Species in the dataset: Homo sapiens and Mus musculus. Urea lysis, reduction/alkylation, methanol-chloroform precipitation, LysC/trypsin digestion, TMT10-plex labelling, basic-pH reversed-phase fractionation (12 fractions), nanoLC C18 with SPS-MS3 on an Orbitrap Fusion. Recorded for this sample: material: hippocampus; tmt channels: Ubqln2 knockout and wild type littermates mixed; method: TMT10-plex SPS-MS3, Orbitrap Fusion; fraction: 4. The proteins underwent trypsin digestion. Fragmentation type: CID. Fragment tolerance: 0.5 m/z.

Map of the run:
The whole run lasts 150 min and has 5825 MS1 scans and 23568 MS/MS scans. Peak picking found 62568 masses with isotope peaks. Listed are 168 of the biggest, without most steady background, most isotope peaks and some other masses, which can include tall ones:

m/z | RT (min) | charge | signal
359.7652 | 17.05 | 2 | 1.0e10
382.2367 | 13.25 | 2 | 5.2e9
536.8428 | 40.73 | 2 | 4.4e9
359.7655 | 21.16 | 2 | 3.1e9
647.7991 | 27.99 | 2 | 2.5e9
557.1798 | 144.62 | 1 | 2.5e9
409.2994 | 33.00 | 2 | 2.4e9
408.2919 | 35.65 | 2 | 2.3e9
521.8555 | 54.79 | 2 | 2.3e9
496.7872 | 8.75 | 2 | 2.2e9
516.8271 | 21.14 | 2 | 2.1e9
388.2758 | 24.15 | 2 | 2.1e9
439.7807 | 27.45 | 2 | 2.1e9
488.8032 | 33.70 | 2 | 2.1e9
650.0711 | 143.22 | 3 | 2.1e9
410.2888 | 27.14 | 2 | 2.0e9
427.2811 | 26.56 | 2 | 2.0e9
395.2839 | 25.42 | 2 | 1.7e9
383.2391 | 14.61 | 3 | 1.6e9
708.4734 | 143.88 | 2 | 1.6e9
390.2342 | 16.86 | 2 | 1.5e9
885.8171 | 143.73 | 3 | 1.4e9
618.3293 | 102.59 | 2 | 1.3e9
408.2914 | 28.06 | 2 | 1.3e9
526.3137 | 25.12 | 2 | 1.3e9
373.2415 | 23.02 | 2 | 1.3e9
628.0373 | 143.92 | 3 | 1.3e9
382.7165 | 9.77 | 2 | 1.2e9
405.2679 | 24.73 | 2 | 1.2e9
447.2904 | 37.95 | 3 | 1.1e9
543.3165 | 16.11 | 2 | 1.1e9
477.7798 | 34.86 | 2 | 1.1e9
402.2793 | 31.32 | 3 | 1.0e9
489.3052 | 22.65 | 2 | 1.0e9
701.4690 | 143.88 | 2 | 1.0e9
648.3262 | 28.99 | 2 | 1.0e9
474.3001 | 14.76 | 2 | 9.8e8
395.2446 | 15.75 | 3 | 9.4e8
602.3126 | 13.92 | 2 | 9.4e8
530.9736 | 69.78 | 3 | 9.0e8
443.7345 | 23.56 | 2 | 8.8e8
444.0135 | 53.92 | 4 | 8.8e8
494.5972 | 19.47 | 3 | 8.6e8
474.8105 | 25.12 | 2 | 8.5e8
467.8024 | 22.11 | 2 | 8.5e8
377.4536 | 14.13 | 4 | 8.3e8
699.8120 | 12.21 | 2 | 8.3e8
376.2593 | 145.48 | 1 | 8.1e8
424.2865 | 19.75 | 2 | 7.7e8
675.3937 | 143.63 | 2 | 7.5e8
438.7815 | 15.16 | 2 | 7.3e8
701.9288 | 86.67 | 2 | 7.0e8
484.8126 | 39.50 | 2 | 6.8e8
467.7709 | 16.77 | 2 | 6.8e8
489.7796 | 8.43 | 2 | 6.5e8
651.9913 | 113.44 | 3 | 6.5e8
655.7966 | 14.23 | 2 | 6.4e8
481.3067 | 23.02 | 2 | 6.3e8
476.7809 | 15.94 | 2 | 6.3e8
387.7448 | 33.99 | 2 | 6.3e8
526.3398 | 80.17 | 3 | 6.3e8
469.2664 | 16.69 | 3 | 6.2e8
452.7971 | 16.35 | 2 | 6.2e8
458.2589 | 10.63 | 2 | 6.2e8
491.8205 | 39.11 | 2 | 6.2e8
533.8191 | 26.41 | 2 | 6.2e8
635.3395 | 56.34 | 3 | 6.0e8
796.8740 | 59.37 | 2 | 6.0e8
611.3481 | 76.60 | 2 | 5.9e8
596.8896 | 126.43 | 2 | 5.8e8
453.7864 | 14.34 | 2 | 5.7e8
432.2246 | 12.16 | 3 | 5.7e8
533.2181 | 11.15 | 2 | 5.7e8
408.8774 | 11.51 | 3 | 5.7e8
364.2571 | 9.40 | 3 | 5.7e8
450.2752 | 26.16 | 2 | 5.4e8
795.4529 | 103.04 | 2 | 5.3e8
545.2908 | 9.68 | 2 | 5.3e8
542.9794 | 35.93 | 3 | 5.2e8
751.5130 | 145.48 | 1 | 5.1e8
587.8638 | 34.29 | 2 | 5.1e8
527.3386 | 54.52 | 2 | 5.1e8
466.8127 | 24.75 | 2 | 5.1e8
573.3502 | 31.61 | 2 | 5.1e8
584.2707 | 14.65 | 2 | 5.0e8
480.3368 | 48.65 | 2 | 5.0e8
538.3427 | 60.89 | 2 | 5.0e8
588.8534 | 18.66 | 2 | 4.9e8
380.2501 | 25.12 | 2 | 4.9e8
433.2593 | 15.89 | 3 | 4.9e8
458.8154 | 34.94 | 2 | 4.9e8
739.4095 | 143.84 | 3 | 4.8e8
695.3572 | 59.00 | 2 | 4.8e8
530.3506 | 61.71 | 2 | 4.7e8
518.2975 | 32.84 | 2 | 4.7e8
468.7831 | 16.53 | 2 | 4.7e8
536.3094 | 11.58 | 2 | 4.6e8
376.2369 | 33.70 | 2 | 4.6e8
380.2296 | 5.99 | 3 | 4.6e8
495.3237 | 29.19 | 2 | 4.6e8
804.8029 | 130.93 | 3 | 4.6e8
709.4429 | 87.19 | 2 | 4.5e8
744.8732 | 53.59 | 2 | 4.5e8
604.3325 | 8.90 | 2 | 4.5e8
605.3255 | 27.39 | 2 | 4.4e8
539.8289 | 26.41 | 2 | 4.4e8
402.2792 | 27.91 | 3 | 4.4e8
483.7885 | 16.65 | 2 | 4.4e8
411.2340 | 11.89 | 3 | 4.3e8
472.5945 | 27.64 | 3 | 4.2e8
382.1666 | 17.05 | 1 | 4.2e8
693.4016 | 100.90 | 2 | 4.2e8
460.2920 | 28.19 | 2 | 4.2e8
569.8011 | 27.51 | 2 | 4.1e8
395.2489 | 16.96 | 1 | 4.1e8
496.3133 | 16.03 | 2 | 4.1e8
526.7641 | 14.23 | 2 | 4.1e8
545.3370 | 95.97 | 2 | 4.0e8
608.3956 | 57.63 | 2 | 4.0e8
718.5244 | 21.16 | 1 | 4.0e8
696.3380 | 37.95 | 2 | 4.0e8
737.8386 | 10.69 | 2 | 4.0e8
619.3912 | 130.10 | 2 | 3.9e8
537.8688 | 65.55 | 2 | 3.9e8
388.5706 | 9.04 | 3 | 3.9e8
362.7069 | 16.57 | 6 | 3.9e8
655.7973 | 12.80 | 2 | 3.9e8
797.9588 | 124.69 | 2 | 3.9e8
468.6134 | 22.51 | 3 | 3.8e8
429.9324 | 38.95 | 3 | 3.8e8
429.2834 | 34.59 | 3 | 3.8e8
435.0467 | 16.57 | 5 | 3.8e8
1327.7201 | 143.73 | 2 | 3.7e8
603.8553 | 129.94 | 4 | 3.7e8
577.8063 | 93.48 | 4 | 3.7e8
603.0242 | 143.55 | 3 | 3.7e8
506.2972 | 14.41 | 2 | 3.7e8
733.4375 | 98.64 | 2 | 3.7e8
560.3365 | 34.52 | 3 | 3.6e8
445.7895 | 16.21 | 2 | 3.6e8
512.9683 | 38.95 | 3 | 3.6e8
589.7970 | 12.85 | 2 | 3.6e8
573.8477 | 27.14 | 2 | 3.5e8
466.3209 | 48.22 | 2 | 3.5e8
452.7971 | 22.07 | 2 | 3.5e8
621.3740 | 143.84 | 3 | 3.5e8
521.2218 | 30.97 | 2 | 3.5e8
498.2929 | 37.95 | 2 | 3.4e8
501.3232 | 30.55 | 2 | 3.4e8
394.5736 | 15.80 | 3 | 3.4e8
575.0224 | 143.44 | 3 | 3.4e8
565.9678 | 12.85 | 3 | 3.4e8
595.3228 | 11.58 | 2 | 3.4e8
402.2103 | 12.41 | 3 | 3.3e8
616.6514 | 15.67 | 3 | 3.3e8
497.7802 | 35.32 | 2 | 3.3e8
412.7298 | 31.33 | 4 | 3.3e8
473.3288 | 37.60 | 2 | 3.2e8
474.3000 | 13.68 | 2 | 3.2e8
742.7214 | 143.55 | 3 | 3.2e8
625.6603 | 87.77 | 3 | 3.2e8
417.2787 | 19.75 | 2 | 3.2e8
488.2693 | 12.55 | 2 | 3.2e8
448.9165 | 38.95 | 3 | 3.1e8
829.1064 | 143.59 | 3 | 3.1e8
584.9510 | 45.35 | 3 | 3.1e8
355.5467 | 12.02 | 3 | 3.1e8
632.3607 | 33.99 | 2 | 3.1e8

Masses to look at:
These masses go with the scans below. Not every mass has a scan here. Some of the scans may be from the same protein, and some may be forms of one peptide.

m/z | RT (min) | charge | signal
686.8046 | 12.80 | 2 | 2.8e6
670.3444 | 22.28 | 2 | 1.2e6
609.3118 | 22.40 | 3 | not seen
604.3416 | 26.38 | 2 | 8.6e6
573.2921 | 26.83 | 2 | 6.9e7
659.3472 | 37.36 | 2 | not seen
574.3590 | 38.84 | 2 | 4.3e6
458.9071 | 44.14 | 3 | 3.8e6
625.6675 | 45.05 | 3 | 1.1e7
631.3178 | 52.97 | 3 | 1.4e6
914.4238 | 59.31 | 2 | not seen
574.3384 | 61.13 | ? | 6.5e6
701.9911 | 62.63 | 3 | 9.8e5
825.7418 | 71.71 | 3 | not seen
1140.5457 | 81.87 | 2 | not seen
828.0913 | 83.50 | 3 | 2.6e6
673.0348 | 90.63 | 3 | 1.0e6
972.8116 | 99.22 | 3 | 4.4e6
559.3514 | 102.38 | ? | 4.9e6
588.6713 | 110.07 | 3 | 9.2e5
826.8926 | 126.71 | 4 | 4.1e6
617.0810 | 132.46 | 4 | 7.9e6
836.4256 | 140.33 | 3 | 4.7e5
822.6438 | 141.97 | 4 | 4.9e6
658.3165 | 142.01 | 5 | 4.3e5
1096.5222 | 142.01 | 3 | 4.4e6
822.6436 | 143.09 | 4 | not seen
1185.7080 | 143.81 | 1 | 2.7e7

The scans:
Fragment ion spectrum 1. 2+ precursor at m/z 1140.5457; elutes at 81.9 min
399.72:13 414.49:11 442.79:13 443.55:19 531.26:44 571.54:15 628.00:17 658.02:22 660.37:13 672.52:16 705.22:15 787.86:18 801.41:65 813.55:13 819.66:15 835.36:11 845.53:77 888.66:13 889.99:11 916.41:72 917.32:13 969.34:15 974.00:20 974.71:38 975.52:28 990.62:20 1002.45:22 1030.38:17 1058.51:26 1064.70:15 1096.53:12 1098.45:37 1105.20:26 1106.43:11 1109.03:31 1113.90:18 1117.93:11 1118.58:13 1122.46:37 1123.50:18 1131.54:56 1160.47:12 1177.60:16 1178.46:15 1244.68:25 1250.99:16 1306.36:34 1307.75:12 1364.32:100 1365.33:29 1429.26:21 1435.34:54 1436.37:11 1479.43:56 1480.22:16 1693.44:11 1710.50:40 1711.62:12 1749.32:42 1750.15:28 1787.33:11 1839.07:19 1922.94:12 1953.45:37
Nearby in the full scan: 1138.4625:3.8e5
Peak annotations: 531.26 (y5), 571.54 (b3), 660.37 (y6), 672.52 (b4), 801.41 (b5), 845.53 (y8), 916.41 (b6), 917.32 (b6 isotope), 974.71 (y9), 975.52 (y9 isotope), 1002.45 (a7), 1030.38 (b7), 1131.54 (prec-18^2+), 1160.47 (b8-17), 1177.60 (b8), 1306.36 (b9), 1364.32 (y12), 1365.33 (y12 isotope), 1479.43 (y13)
Best candidate: (tmt)-VLETEN(deam)NFEEGQEPSATR (confident)

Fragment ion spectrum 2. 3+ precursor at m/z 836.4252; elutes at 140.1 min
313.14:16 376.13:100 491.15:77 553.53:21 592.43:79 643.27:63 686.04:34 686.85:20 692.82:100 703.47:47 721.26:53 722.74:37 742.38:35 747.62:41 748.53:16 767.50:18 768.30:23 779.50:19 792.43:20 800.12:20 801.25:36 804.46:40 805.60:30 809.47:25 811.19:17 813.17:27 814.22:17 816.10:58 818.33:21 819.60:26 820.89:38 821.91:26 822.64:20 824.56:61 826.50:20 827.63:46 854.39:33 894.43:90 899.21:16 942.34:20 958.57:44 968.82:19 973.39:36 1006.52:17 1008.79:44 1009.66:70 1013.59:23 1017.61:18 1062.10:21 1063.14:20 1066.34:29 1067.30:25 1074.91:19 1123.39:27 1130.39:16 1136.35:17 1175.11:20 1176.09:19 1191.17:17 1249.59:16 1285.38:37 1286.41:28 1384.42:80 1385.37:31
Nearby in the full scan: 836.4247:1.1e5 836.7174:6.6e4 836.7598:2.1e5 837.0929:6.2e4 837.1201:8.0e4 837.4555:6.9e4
Peak annotations: 376.13 (y1), 491.15 (y2), 592.43 (y3), 643.27 (b5 or b11^2+), 692.82 (b12^2+), 721.26 (y4), 742.38 (b6), 813.17 (b7), 814.22 (b7 isotope), 894.43 (b15^2+), 942.34 (b8), 958.57 (b16^2+), 968.82 (y15^2+), 1008.79 (b17^2+), 1066.34 (b18^2+), 1123.39 (y7), 1285.38 (b11), 1286.41 (b11 isotope), 1384.42 (b12), 1385.37 (b12 isotope)
Best candidate: (tmt)-AVGDAVAEDEVVC(cam)EIETDK(tmt) (confident)

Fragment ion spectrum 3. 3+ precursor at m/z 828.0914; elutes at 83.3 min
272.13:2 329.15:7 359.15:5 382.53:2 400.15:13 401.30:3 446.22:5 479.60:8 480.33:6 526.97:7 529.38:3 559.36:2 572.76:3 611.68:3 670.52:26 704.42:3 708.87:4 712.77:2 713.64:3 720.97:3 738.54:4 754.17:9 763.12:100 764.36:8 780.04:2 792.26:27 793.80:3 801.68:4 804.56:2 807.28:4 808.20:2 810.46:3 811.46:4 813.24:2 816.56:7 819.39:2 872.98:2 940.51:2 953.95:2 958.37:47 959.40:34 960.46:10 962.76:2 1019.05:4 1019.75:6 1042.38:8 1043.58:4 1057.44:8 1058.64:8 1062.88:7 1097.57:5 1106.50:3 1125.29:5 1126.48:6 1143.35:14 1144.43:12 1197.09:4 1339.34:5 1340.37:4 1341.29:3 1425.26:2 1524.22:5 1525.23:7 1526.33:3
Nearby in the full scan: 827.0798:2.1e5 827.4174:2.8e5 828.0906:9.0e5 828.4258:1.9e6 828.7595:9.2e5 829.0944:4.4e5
Peak annotations: 272.13 (y2), 329.15 (b1), 400.15 (b2), 401.30 (b2 isotope), 446.22 (y4), 479.60 (y10^2+), 670.52 (y14^2+), 720.97 (y15^2+), 754.17 (b14-18^2+ or b14-17^2+), 763.12 (b14^2+), 792.26 (y16-17^2+ or y16-18^2+), 807.28 (b7-18), 808.20 (b7-18 isotope), 811.46 (b15^2+), 872.98 (y18^2+), 958.37 (y10), 959.40 (y10 isotope), 1019.05 (b20^2+), 1042.38 (b9), 1057.44 (y11), 1143.35 (b10), 1144.43 (b10 isotope)
Best candidate: (tmt)-VAPGPSSGC(cam)TPGQVPGSSALSSPR (confident)

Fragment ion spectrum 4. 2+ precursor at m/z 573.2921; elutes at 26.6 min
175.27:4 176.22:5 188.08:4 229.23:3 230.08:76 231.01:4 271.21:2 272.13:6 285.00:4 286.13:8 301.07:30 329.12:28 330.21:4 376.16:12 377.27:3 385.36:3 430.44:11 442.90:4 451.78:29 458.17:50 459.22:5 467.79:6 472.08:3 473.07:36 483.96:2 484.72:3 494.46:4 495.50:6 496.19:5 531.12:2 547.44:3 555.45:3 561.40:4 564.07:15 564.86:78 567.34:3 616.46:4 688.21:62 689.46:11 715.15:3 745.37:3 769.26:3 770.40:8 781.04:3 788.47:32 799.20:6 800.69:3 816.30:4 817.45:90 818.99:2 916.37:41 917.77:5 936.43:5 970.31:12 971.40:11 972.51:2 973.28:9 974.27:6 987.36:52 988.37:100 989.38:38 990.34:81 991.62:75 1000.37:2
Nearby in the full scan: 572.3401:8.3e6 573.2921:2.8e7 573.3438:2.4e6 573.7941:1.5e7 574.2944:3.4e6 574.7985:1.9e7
Peak annotations: nothing assigned
Best candidate: unassigned

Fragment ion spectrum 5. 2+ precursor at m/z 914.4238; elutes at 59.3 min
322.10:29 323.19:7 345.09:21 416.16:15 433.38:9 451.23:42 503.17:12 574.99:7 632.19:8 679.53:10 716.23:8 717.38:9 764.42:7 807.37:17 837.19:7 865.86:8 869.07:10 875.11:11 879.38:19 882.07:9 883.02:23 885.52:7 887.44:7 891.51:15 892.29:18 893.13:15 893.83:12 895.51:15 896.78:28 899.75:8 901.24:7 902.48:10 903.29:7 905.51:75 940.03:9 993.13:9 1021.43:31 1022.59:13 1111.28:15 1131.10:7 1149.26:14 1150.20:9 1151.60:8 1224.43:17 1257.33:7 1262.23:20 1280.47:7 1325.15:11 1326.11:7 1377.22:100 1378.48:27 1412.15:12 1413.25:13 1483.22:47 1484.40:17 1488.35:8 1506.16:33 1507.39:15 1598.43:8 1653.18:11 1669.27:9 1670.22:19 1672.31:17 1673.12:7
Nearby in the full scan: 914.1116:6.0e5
Peak annotations: 322.10 (y2), 345.09 (b1), 416.16 (b2), 451.23 (y3), 503.17 (b3), 764.42 (b5), 807.37 (y6), 892.29 (b6), 905.51 (prec-18^2+), 1021.43 (b7), 1022.59 (b7 isotope), 1149.26 (b8), 1150.20 (b8 isotope), 1224.43 (y9), 1377.22 (b10), 1483.22 (y12), 1484.40 (y12 isotope), 1488.35 (b11-18)
Best candidate: (tmt)-DASTC(cam)QEQLDEFR (confident)

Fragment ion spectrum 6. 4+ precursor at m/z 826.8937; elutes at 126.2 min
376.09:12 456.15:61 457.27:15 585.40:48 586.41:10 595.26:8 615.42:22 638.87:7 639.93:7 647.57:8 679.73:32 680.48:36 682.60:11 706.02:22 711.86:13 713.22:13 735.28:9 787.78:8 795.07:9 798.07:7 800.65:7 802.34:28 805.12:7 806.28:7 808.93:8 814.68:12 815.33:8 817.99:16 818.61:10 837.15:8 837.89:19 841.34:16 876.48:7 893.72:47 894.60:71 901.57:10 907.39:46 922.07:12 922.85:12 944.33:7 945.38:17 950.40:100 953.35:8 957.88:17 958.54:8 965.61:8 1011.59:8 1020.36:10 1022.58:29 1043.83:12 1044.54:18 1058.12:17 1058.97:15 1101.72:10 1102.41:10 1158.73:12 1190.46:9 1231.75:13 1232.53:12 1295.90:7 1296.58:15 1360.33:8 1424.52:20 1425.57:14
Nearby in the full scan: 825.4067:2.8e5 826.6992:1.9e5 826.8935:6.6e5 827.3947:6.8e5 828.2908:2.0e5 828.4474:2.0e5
Peak annotations: 456.15 (y4), 457.27 (y4 isotope), 585.40 (y5), 586.41 (y5 isotope), 595.26 (y10^2+), 615.42 (b9^2+), 679.73 (b10^2+), 713.22 (y6), 806.28 (b6-18), 837.15 (b13^2+), 841.34 (y7), 893.72 (b14^2+), 953.35 (b7-18), 957.88 (b16^2+), 1022.58 (b17^2+), 1058.12 (b18^2+), 1101.72 (b19^2+), 1102.41 (y9 or y20^2+), 1158.73 (b20^2+ or y21-17^2+), 1231.75 (b21^2+ or y22-18^2+), 1296.58 (b22^2+), 1360.33 (b23^2+), 1424.52 (b24^2+)
Best candidate: (tmt)-DHGEVGM(ox)EEEPFALGAEASNFQQEPIAR picked at isotope +1 (confident)

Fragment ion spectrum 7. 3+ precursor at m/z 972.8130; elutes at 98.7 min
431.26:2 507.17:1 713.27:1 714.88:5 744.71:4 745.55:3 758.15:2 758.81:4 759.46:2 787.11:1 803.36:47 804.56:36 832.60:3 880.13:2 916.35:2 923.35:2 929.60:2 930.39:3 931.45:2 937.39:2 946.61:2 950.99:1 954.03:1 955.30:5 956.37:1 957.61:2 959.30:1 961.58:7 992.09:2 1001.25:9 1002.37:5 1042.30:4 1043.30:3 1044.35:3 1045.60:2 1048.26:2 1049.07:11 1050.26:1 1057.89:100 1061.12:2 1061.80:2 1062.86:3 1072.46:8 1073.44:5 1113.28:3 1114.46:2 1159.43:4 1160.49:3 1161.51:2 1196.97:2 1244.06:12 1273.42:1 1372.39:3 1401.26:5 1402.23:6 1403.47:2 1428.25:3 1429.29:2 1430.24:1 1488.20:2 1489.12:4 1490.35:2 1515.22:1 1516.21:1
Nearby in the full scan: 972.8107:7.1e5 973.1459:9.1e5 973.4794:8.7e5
Peak annotations: 714.88 (y12^2+), 744.71 (b13^2+), 758.15 (y13^2+), 803.36 (y6), 930.39 (b6), 931.45 (b6 isotope), 1001.25 (b7 or b18^2+), 1057.89 (b19^2+), 1072.46 (b8), 1073.44 (b8 isotope), 1159.43 (b9), 1160.49 (b9 isotope), 1244.06 (y23^2+)
Best candidate: (tmt)-EAEEELAASGGQSPTGEQIPQFQQR (confident)

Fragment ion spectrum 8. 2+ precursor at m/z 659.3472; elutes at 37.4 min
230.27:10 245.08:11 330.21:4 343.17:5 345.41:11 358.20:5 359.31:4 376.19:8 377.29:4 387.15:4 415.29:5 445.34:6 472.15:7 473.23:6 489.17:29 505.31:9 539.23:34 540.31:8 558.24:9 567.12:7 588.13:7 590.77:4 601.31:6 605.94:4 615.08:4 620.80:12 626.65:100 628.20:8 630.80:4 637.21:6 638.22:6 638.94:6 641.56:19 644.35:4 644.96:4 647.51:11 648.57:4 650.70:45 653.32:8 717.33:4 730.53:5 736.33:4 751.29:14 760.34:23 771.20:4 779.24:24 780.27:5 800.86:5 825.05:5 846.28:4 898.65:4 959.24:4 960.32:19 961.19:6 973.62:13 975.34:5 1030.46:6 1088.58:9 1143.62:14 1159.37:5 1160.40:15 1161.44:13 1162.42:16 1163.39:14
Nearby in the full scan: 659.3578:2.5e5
Peak annotations: 345.41 (y3), 601.31 (b3), 650.70 (prec-18^2+), 717.33 (y6), 730.53 (b4), 973.62 (b6), 1030.46 (b7), 1143.62 (b8)
Best candidate: (tmt)-LEEENEGLR (confident)

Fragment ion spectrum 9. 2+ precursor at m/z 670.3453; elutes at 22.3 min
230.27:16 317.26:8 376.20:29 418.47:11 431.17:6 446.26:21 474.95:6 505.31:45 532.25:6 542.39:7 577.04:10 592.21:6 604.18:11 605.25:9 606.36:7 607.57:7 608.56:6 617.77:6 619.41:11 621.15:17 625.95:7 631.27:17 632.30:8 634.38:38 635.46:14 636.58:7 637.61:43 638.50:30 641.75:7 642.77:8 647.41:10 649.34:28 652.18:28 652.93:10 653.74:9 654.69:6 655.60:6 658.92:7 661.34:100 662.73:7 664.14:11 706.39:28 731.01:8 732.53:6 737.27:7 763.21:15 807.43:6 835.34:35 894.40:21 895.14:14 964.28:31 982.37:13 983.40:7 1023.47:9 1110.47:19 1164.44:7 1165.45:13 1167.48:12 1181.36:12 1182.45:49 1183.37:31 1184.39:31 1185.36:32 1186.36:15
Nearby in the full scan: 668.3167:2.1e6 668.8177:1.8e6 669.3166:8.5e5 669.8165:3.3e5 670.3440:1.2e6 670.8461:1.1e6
Peak annotations: 317.26 (b1), 376.20 (y1), 446.26 (b2), 505.31 (y2), 634.38 (y3), 635.46 (y3 isotope), 661.34 (prec-18^2+), 706.39 (b4), 807.43 (a5), 835.34 (b5), 894.40 (y5), 964.28 (b6), 1023.47 (y6)
Best candidate: (tmt)-SEMEEEK(tmt) (confident)

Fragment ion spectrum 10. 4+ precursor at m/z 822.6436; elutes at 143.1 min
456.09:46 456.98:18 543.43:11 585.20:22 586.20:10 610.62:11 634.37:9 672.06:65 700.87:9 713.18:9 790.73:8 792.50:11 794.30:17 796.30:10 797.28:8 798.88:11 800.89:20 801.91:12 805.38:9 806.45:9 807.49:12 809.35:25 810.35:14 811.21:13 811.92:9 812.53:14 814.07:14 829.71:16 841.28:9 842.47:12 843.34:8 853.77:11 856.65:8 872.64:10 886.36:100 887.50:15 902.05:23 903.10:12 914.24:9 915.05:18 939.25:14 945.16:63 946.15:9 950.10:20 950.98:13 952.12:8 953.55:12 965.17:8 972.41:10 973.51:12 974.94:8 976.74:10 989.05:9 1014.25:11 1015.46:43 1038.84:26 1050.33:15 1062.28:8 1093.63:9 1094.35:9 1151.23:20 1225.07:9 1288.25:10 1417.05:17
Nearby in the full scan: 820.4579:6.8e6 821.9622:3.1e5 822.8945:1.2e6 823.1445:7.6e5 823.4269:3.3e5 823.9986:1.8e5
Peak annotations: 456.09 (y4), 456.98 (y4 isotope), 585.20 (y5), 586.20 (y5 isotope), 672.06 (b10^2+), 829.71 (b13^2+), 841.28 (y7), 886.36 (b14^2+), 950.10 (b16^2+), 973.51 (y18^2+), 1050.33 (b18^2+), 1093.63 (b19^2+ or y20-18^2+), 1288.25 (b22^2+)
Best candidate: (tmt)-DHGEVGMEEEPFALGAEASNFQQEPIAR (probable)

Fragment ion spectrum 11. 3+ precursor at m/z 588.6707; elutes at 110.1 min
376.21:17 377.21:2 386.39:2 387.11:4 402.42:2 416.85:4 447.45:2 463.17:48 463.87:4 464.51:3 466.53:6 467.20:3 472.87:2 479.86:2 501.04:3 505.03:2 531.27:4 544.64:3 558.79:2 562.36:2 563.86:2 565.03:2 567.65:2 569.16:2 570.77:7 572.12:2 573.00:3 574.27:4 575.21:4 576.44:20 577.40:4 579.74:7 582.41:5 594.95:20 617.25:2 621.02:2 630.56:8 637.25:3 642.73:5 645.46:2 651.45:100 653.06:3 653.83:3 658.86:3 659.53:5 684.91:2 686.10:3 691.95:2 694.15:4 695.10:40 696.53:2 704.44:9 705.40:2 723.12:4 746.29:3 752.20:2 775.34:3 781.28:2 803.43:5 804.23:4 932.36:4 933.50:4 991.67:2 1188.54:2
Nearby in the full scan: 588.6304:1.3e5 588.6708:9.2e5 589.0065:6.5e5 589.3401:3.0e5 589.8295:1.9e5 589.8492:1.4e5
Peak annotations: 376.21 (y1), 377.21 (y1 isotope), 416.85 (y5^2+), 463.17 (y2), 576.44 (y3), 577.40 (y3 isotope), 594.95 (b8^2+), 651.45 (b9^2+), 695.10 (b10^2+), 704.44 (y4 or b4), 803.43 (b5), 932.36 (b6), 1188.54 (b8)
Best candidate: (tmt)-EITMVEQQISK(tmt) (confident)

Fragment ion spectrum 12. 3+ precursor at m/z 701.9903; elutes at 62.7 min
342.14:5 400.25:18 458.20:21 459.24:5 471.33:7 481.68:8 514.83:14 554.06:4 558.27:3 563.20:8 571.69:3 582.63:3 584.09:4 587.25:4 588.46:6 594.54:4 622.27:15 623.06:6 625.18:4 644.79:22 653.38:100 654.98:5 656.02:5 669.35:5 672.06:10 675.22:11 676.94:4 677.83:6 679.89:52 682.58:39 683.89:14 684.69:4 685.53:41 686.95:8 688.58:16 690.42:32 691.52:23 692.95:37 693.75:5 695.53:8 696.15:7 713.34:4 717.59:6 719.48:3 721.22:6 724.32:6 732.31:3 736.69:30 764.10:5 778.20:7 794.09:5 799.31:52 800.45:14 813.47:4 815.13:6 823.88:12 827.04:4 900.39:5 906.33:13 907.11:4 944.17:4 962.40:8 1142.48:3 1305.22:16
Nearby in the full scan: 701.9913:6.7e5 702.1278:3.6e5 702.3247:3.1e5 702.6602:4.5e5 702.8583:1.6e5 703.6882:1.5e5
Peak annotations: 400.25 (y6^2+), 458.20 (y3), 459.24 (y3 isotope), 481.68 (y7^2+), 514.83 (b7^2+), 571.69 (b8^2+), 587.25 (y4), 644.79 (b9-18^2+ or b9-17^2+), 653.38 (b9^2+), 692.95 (b10-18^2+), 713.34 (b4), 799.31 (y6), 800.45 (y6 isotope), 823.88 (b12^2+), 962.40 (y7), 1142.48 (b8)
Best candidate: (tmt)-EPQENNSNYPDEPWR (confident)

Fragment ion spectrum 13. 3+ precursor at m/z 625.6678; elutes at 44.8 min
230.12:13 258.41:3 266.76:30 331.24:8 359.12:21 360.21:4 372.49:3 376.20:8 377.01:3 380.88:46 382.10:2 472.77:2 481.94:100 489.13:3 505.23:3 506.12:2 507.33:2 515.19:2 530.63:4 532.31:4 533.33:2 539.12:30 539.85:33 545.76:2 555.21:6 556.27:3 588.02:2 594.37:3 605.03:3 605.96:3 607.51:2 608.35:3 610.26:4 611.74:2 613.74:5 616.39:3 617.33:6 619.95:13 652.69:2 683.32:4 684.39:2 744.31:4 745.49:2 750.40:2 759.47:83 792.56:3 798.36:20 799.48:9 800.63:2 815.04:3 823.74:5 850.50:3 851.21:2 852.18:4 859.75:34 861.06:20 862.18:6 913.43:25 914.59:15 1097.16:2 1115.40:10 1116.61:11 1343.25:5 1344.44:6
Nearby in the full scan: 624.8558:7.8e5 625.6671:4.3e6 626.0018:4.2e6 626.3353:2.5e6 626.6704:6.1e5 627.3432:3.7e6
Peak annotations: 266.76 (y2^2+), 331.24 (a1), 359.12 (b1), 360.21 (b1 isotope), 376.20 (y1), 380.88 (y4^2+), 481.94 (y6^2+), 532.31 (y2), 539.12 (y7^2+), 555.21 (b3), 619.95 (prec-18^3+), 683.32 (b4), 684.39 (b4 isotope), 798.36 (b5), 799.48 (b5 isotope), 913.43 (b6), 914.59 (b6 isotope), 1115.40 (b8)
Best candidate: (tmt)-EPVQDDSDLDRK(tmt) (confident)

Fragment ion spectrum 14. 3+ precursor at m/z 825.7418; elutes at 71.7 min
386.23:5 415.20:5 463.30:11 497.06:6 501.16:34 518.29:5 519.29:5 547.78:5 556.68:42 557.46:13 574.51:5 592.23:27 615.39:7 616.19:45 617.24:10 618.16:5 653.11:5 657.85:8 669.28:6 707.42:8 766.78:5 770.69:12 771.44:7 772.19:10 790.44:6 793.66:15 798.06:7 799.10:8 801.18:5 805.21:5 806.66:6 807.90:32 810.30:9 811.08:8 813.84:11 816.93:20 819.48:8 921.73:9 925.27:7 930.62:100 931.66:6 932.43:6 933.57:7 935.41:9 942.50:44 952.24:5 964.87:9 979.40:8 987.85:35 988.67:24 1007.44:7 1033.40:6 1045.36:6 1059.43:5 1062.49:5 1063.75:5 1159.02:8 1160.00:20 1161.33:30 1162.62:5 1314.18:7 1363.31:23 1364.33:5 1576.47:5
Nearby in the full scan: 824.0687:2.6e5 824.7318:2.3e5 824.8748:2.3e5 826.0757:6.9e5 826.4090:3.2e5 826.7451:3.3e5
Peak annotations: 386.23 (b2), 415.20 (b6^2+), 463.30 (y2), 501.16 (b3), 547.78 (b9-18^2+), 556.68 (b9^2+), 592.23 (y3), 616.19 (b4), 617.24 (b4 isotope), 657.85 (b11^2+), 770.69 (b13^2+), 921.73 (y15-17^2+ or y15-18^2+), 930.62 (y15^2+), 935.41 (y6), 942.50 (b16^2+), 987.85 (y16^2+), 1045.36 (y17^2+), 1161.33 (y8)
Best candidate: (tmt)-GVDN(deam)GRAPDMAPEEVDESK(tmt) (confident)

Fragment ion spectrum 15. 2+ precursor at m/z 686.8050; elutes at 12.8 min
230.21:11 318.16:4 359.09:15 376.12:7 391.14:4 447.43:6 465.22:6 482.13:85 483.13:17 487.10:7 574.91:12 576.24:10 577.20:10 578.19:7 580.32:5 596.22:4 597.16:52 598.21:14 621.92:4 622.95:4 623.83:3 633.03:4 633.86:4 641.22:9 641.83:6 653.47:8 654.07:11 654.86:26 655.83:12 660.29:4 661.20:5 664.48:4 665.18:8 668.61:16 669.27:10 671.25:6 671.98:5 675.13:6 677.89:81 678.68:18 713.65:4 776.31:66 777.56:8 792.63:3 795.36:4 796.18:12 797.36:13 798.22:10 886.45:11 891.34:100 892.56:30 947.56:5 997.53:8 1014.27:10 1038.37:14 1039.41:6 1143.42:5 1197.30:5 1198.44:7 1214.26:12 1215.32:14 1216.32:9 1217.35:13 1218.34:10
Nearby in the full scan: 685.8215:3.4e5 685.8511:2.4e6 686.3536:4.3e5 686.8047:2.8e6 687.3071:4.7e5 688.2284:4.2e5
Peak annotations: 359.09 (b1), 482.13 (y3), 483.13 (y3 isotope), 487.10 (b2), 597.16 (y4), 598.21 (y4 isotope), 661.20 (b4), 677.89 (prec-18^2+), 776.31 (b5), 891.34 (b6), 1014.27 (y8), 1038.37 (b7), 1039.41 (b7 isotope), 1198.44 (b8)
Best candidate: (tmt)-EQSSDDFC(cam)R (confident)

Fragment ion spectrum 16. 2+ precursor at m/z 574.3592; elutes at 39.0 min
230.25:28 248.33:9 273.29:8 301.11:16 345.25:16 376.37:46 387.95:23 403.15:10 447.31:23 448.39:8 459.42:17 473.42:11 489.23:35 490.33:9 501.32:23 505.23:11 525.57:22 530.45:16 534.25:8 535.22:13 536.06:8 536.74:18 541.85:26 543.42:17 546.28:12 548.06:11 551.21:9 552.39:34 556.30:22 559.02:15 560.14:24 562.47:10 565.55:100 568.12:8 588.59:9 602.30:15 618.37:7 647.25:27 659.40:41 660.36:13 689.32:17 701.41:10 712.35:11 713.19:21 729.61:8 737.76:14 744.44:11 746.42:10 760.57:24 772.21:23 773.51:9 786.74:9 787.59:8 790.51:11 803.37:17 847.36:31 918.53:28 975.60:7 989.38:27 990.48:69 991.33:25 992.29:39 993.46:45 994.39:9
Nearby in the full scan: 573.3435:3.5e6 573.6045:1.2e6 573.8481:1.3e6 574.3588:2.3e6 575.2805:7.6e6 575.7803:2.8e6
Peak annotations: 301.11 (b1), 345.25 (y4^2+), 376.37 (y1), 387.95 (b2), 489.23 (y2), 490.33 (y2 isotope), 565.55 (prec-18^2+), 618.37 (y3), 659.40 (b5), 660.36 (b5 isotope), 689.32 (y4), 772.21 (b6), 847.36 (y6)
Best candidate: (tmt)-ASAAELK(tmt) (confident)

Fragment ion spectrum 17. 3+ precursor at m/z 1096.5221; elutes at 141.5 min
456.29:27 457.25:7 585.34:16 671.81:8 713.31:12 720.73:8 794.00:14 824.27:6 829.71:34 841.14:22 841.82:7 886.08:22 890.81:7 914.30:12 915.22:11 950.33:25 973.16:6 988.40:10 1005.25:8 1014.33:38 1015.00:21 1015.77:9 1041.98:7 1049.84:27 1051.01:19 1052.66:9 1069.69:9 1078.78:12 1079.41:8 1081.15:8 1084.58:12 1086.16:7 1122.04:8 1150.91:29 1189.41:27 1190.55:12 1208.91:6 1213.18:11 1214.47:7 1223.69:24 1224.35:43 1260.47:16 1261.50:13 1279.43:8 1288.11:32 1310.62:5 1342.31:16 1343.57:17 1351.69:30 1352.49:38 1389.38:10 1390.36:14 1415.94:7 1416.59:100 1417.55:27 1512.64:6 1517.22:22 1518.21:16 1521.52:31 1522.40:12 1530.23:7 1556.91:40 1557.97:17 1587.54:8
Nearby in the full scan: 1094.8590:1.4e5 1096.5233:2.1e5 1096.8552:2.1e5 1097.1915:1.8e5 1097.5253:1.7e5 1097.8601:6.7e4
The same neutral mass as scan 10, in a different charge state, but 2 min earlier. Shared peaks include that scan's b10^2+, b13^2+, b14^2+, b16^2+, b18^2+, b22^2+, y4 and y5.
Peak annotations: 456.29 (y4), 457.25 (y4 isotope), 585.34 (y5), 671.81 (b10^2+), 713.31 (y6), 720.73 (b11^2+), 794.00 (b12^2+), 824.27 (b6), 829.71 (b13^2+), 886.08 (b14^2+), 914.30 (b15^2+), 950.33 (b16^2+), 988.40 (y8), 1014.33 (b17^2+), 1049.84 (b18^2+), 1084.58 (b8 or y9-18), 1150.91 (b20^2+), 1189.41 (y10), 1190.55 (y10 isotope), 1224.35 (b21^2+), 1260.47 (y11), 1261.50 (y11 isotope), 1288.11 (b22^2+), 1310.62 (y24^2+), 1343.57 (b23-17^2+ or b23-18^2+), 1352.49 (b23^2+), 1416.59 (b24^2+), 1512.64 (b26-18^2+), 1521.52 (b26^2+), 1556.91 (b27^2+)
Best candidate: (tmt)-DHGEVGMEEEPFALGAEASNFQQEPIAR (confident)

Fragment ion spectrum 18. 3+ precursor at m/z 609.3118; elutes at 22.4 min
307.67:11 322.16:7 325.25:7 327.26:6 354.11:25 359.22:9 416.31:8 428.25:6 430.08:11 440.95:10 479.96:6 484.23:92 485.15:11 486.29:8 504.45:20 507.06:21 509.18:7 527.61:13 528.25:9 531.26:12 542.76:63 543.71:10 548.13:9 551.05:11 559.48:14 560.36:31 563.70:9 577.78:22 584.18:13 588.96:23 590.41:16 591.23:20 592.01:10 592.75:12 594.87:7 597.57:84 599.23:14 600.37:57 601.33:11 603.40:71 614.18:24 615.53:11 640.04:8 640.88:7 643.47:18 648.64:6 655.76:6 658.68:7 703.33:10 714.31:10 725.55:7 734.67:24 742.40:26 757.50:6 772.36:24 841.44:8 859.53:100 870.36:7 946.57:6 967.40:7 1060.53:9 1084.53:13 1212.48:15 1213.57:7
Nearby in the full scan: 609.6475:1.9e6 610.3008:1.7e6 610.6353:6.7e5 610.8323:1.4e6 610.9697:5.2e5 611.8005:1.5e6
Peak annotations: 307.67 (y6^2+), 359.22 (y3 or b1), 428.25 (y4-18), 484.23 (y10^2+), 527.61 (y11^2+), 542.76 (b9^2+), 592.75 (y12^2+), 603.40 (prec-18^3+), 614.18 (y6), 643.47 (b4), 734.67 (y15^2+ or b13^2+), 742.40 (y7), 772.36 (b5), 841.44 (b6-18), 859.53 (b6), 870.36 (y9), 967.40 (y10), 1084.53 (b9), 1212.48 (b10), 1213.57 (b10 isotope)
Best candidate: (tmt)-EQGVESPGAQPASSPR (probable)

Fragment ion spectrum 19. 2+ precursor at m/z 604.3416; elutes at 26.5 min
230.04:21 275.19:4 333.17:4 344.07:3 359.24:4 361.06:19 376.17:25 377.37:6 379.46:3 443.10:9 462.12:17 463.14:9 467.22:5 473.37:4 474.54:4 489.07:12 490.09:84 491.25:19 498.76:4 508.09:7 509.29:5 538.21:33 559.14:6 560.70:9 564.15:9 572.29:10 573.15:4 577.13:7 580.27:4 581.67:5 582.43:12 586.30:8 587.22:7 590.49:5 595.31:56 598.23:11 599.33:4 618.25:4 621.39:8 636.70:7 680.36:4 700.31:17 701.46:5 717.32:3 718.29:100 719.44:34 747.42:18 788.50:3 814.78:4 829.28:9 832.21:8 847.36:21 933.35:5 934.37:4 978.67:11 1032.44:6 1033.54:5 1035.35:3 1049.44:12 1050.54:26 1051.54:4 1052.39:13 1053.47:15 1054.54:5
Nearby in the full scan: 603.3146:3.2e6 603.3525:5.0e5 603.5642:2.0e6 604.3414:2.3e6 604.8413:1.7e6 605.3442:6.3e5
Peak annotations: 333.17 (a1), 361.06 (b1), 376.17 (y1), 377.37 (y1 isotope), 462.12 (a2), 463.14 (y2), 490.09 (b2), 491.25 (b2 isotope), 559.14 (a3), 564.15 (y3), 587.22 (b3), 595.31 (prec-18^2+), 621.39 (y4), 700.31 (y5-18), 701.46 (y5-18 isotope), 718.29 (y5), 719.44 (y5 isotope), 829.28 (y6-18), 832.21 (b6), 847.36 (y6)
Best candidate: (tmt)-MEPGTSK(tmt) (confident)

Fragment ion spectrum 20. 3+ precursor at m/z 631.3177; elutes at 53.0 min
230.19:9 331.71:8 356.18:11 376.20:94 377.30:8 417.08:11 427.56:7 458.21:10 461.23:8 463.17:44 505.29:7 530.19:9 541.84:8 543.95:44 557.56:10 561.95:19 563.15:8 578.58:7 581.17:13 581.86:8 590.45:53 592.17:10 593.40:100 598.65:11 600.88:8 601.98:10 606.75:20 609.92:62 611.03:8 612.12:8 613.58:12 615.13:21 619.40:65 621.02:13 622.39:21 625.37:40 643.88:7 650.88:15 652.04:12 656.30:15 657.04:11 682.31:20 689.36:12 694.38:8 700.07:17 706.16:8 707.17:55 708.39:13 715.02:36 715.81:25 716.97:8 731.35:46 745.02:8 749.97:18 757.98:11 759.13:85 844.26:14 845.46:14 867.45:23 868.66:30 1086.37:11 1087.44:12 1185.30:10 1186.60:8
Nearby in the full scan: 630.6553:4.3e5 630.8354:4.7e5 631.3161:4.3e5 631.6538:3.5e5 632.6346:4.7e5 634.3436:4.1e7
Against scan 14, the neutral mass is about 583.27 Da lighter. The peaks in common include scan 14's y2 and y3. Shifted by that mass, divided by the ion's charge: scan 14's b16^2+ to 650.88 (b10^2+ here).
Peak annotations: 376.20 (y1), 377.30 (y1 isotope), 463.17 (y2), 543.95 (b8^2+), 581.17 (y8^2+), 592.17 (y3), 593.40 (b9^2+), 625.37 (prec-18^3+), 650.88 (b10^2+), 689.36 (y4-18), 706.16 (b11-18^2+), 707.17 (y4), 715.02 (b11^2+), 731.35 (b5), 749.97 (b12-18^2+), 759.13 (b12^2+), 1086.37 (b8), 1185.30 (b9)
Best candidate: (tmt)-APDM(ox)APEEVDESK(tmt) (confident)

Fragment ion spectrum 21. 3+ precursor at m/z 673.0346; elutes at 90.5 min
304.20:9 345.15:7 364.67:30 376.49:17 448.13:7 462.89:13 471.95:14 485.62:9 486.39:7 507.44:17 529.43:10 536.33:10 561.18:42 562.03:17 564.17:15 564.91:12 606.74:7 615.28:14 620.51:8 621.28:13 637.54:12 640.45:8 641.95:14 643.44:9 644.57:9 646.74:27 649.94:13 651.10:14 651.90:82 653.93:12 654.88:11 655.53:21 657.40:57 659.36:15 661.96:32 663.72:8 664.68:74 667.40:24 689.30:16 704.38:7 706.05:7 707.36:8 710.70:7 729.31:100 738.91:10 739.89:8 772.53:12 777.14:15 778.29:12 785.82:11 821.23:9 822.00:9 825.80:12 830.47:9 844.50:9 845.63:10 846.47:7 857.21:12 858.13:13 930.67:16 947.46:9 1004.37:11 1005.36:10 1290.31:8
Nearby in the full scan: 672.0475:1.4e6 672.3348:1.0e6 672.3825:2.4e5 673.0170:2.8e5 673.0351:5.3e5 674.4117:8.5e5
Peak annotations: 304.20 (y2), 364.67 (b4^2+), 448.13 (y4), 471.95 (b6^2+), 507.44 (b7^2+), 529.43 (y11-18^2+), 561.18 (y5), 562.03 (y5 isotope), 564.17 (b9^2+), 621.28 (b10^2+), 659.36 (y6-17), 667.40 (prec-18^3+), 729.31 (b12^2+), 785.82 (b13^2+), 947.46 (y9), 1004.37 (y10)
Best candidate: (tmt)-RVQDLTAGGITDIGSER (confident)

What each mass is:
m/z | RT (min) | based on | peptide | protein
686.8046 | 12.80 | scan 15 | (tmt)-EQSSDDFC(cam)R | Atp8a2
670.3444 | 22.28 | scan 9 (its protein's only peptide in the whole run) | (tmt)-SEMEEEK(tmt) | Zmynd11 (or a close relative) (rests on one peptide)
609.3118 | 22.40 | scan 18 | (tmt)-EQGVESPGAQPASSPR | Txlna
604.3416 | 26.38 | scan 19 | (tmt)-MEPGTSK(tmt) | Nav1
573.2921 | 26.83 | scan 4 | unknown | -
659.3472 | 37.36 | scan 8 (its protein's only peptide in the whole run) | (tmt)-LEEENEGLR | Mtcl2 (rests on one peptide)
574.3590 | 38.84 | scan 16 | (tmt)-ASAAELK(tmt) | Nav1
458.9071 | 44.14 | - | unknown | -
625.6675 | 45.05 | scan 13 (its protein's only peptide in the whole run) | (tmt)-EPVQDDSDLDRK(tmt) | Dync1i1 (rests on one peptide)
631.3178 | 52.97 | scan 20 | (tmt)-APDM(ox)APEEVDESK(tmt) | Ppp1r9b
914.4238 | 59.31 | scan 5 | (tmt)-DASTC(cam)QEQLDEFR | Macf1
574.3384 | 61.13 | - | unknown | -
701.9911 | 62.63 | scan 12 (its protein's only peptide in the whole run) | (tmt)-EPQENNSNYPDEPWR | Reps2 (rests on one peptide)
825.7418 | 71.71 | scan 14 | (tmt)-GVDN(deam)GRAPDMAPEEVDESK(tmt) | Ppp1r9b
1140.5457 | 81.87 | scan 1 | (tmt)-VLETEN(deam)NFEEGQEPSATR | Macf1
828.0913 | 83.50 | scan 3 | (tmt)-VAPGPSSGC(cam)TPGQVPGSSALSSPR | Nav1
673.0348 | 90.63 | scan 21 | (tmt)-RVQDLTAGGITDIGSER | Txlna
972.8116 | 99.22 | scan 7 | (tmt)-EAEEELAASGGQSPTGEQIPQFQQR | Macf1
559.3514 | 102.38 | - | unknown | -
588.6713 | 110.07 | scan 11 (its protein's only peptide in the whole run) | (tmt)-EITMVEQQISK(tmt) | Ncor2 (rests on one peptide)
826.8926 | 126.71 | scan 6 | (tmt)-DHGEVGM(ox)EEEPFALGAEASNFQQEPIAR picked at isotope +1 | Synpo
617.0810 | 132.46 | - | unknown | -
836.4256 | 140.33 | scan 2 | (tmt)-AVGDAVAEDEVVC(cam)EIETDK(tmt) | Dlst
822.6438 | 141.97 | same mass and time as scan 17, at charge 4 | (tmt)-DHGEVGMEEEPFALGAEASNFQQEPIAR | Synpo
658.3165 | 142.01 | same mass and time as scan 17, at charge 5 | (tmt)-DHGEVGMEEEPFALGAEASNFQQEPIAR | Synpo
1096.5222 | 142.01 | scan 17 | (tmt)-DHGEVGMEEEPFALGAEASNFQQEPIAR | Synpo
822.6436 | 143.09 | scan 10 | (tmt)-DHGEVGMEEEPFALGAEASNFQQEPIAR | Synpo
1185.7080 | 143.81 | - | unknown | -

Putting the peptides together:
- Scans 1, 5 and 7: 3 peptides of Microtubule-actin cross-linking factor 1, isoforms 1/2/3/4 (Macf1, Q9QXZ0). These scans cover residues 3911-3928, 4283-4295 and 5539-5563 of its 7354 residues.
- Scans 3, 16 and 19: 3 peptides of Neuron navigator 1 (Nav1, Q8CH77). These scans cover residues 62-68, 496-502 and 1359-1382 of its 1875 residues.
- Scans 14 and 20: 2 peptides of Neurabin-2 (Ppp1r9b, Q6R891). These scans cover residues 365-383 of its 817 residues.
- Scans 18 and 21: 2 peptides of Alpha-taxilin (Txlna, Q6PAM1). These scans cover residues 484-500 and 510-525 of its 554 residues.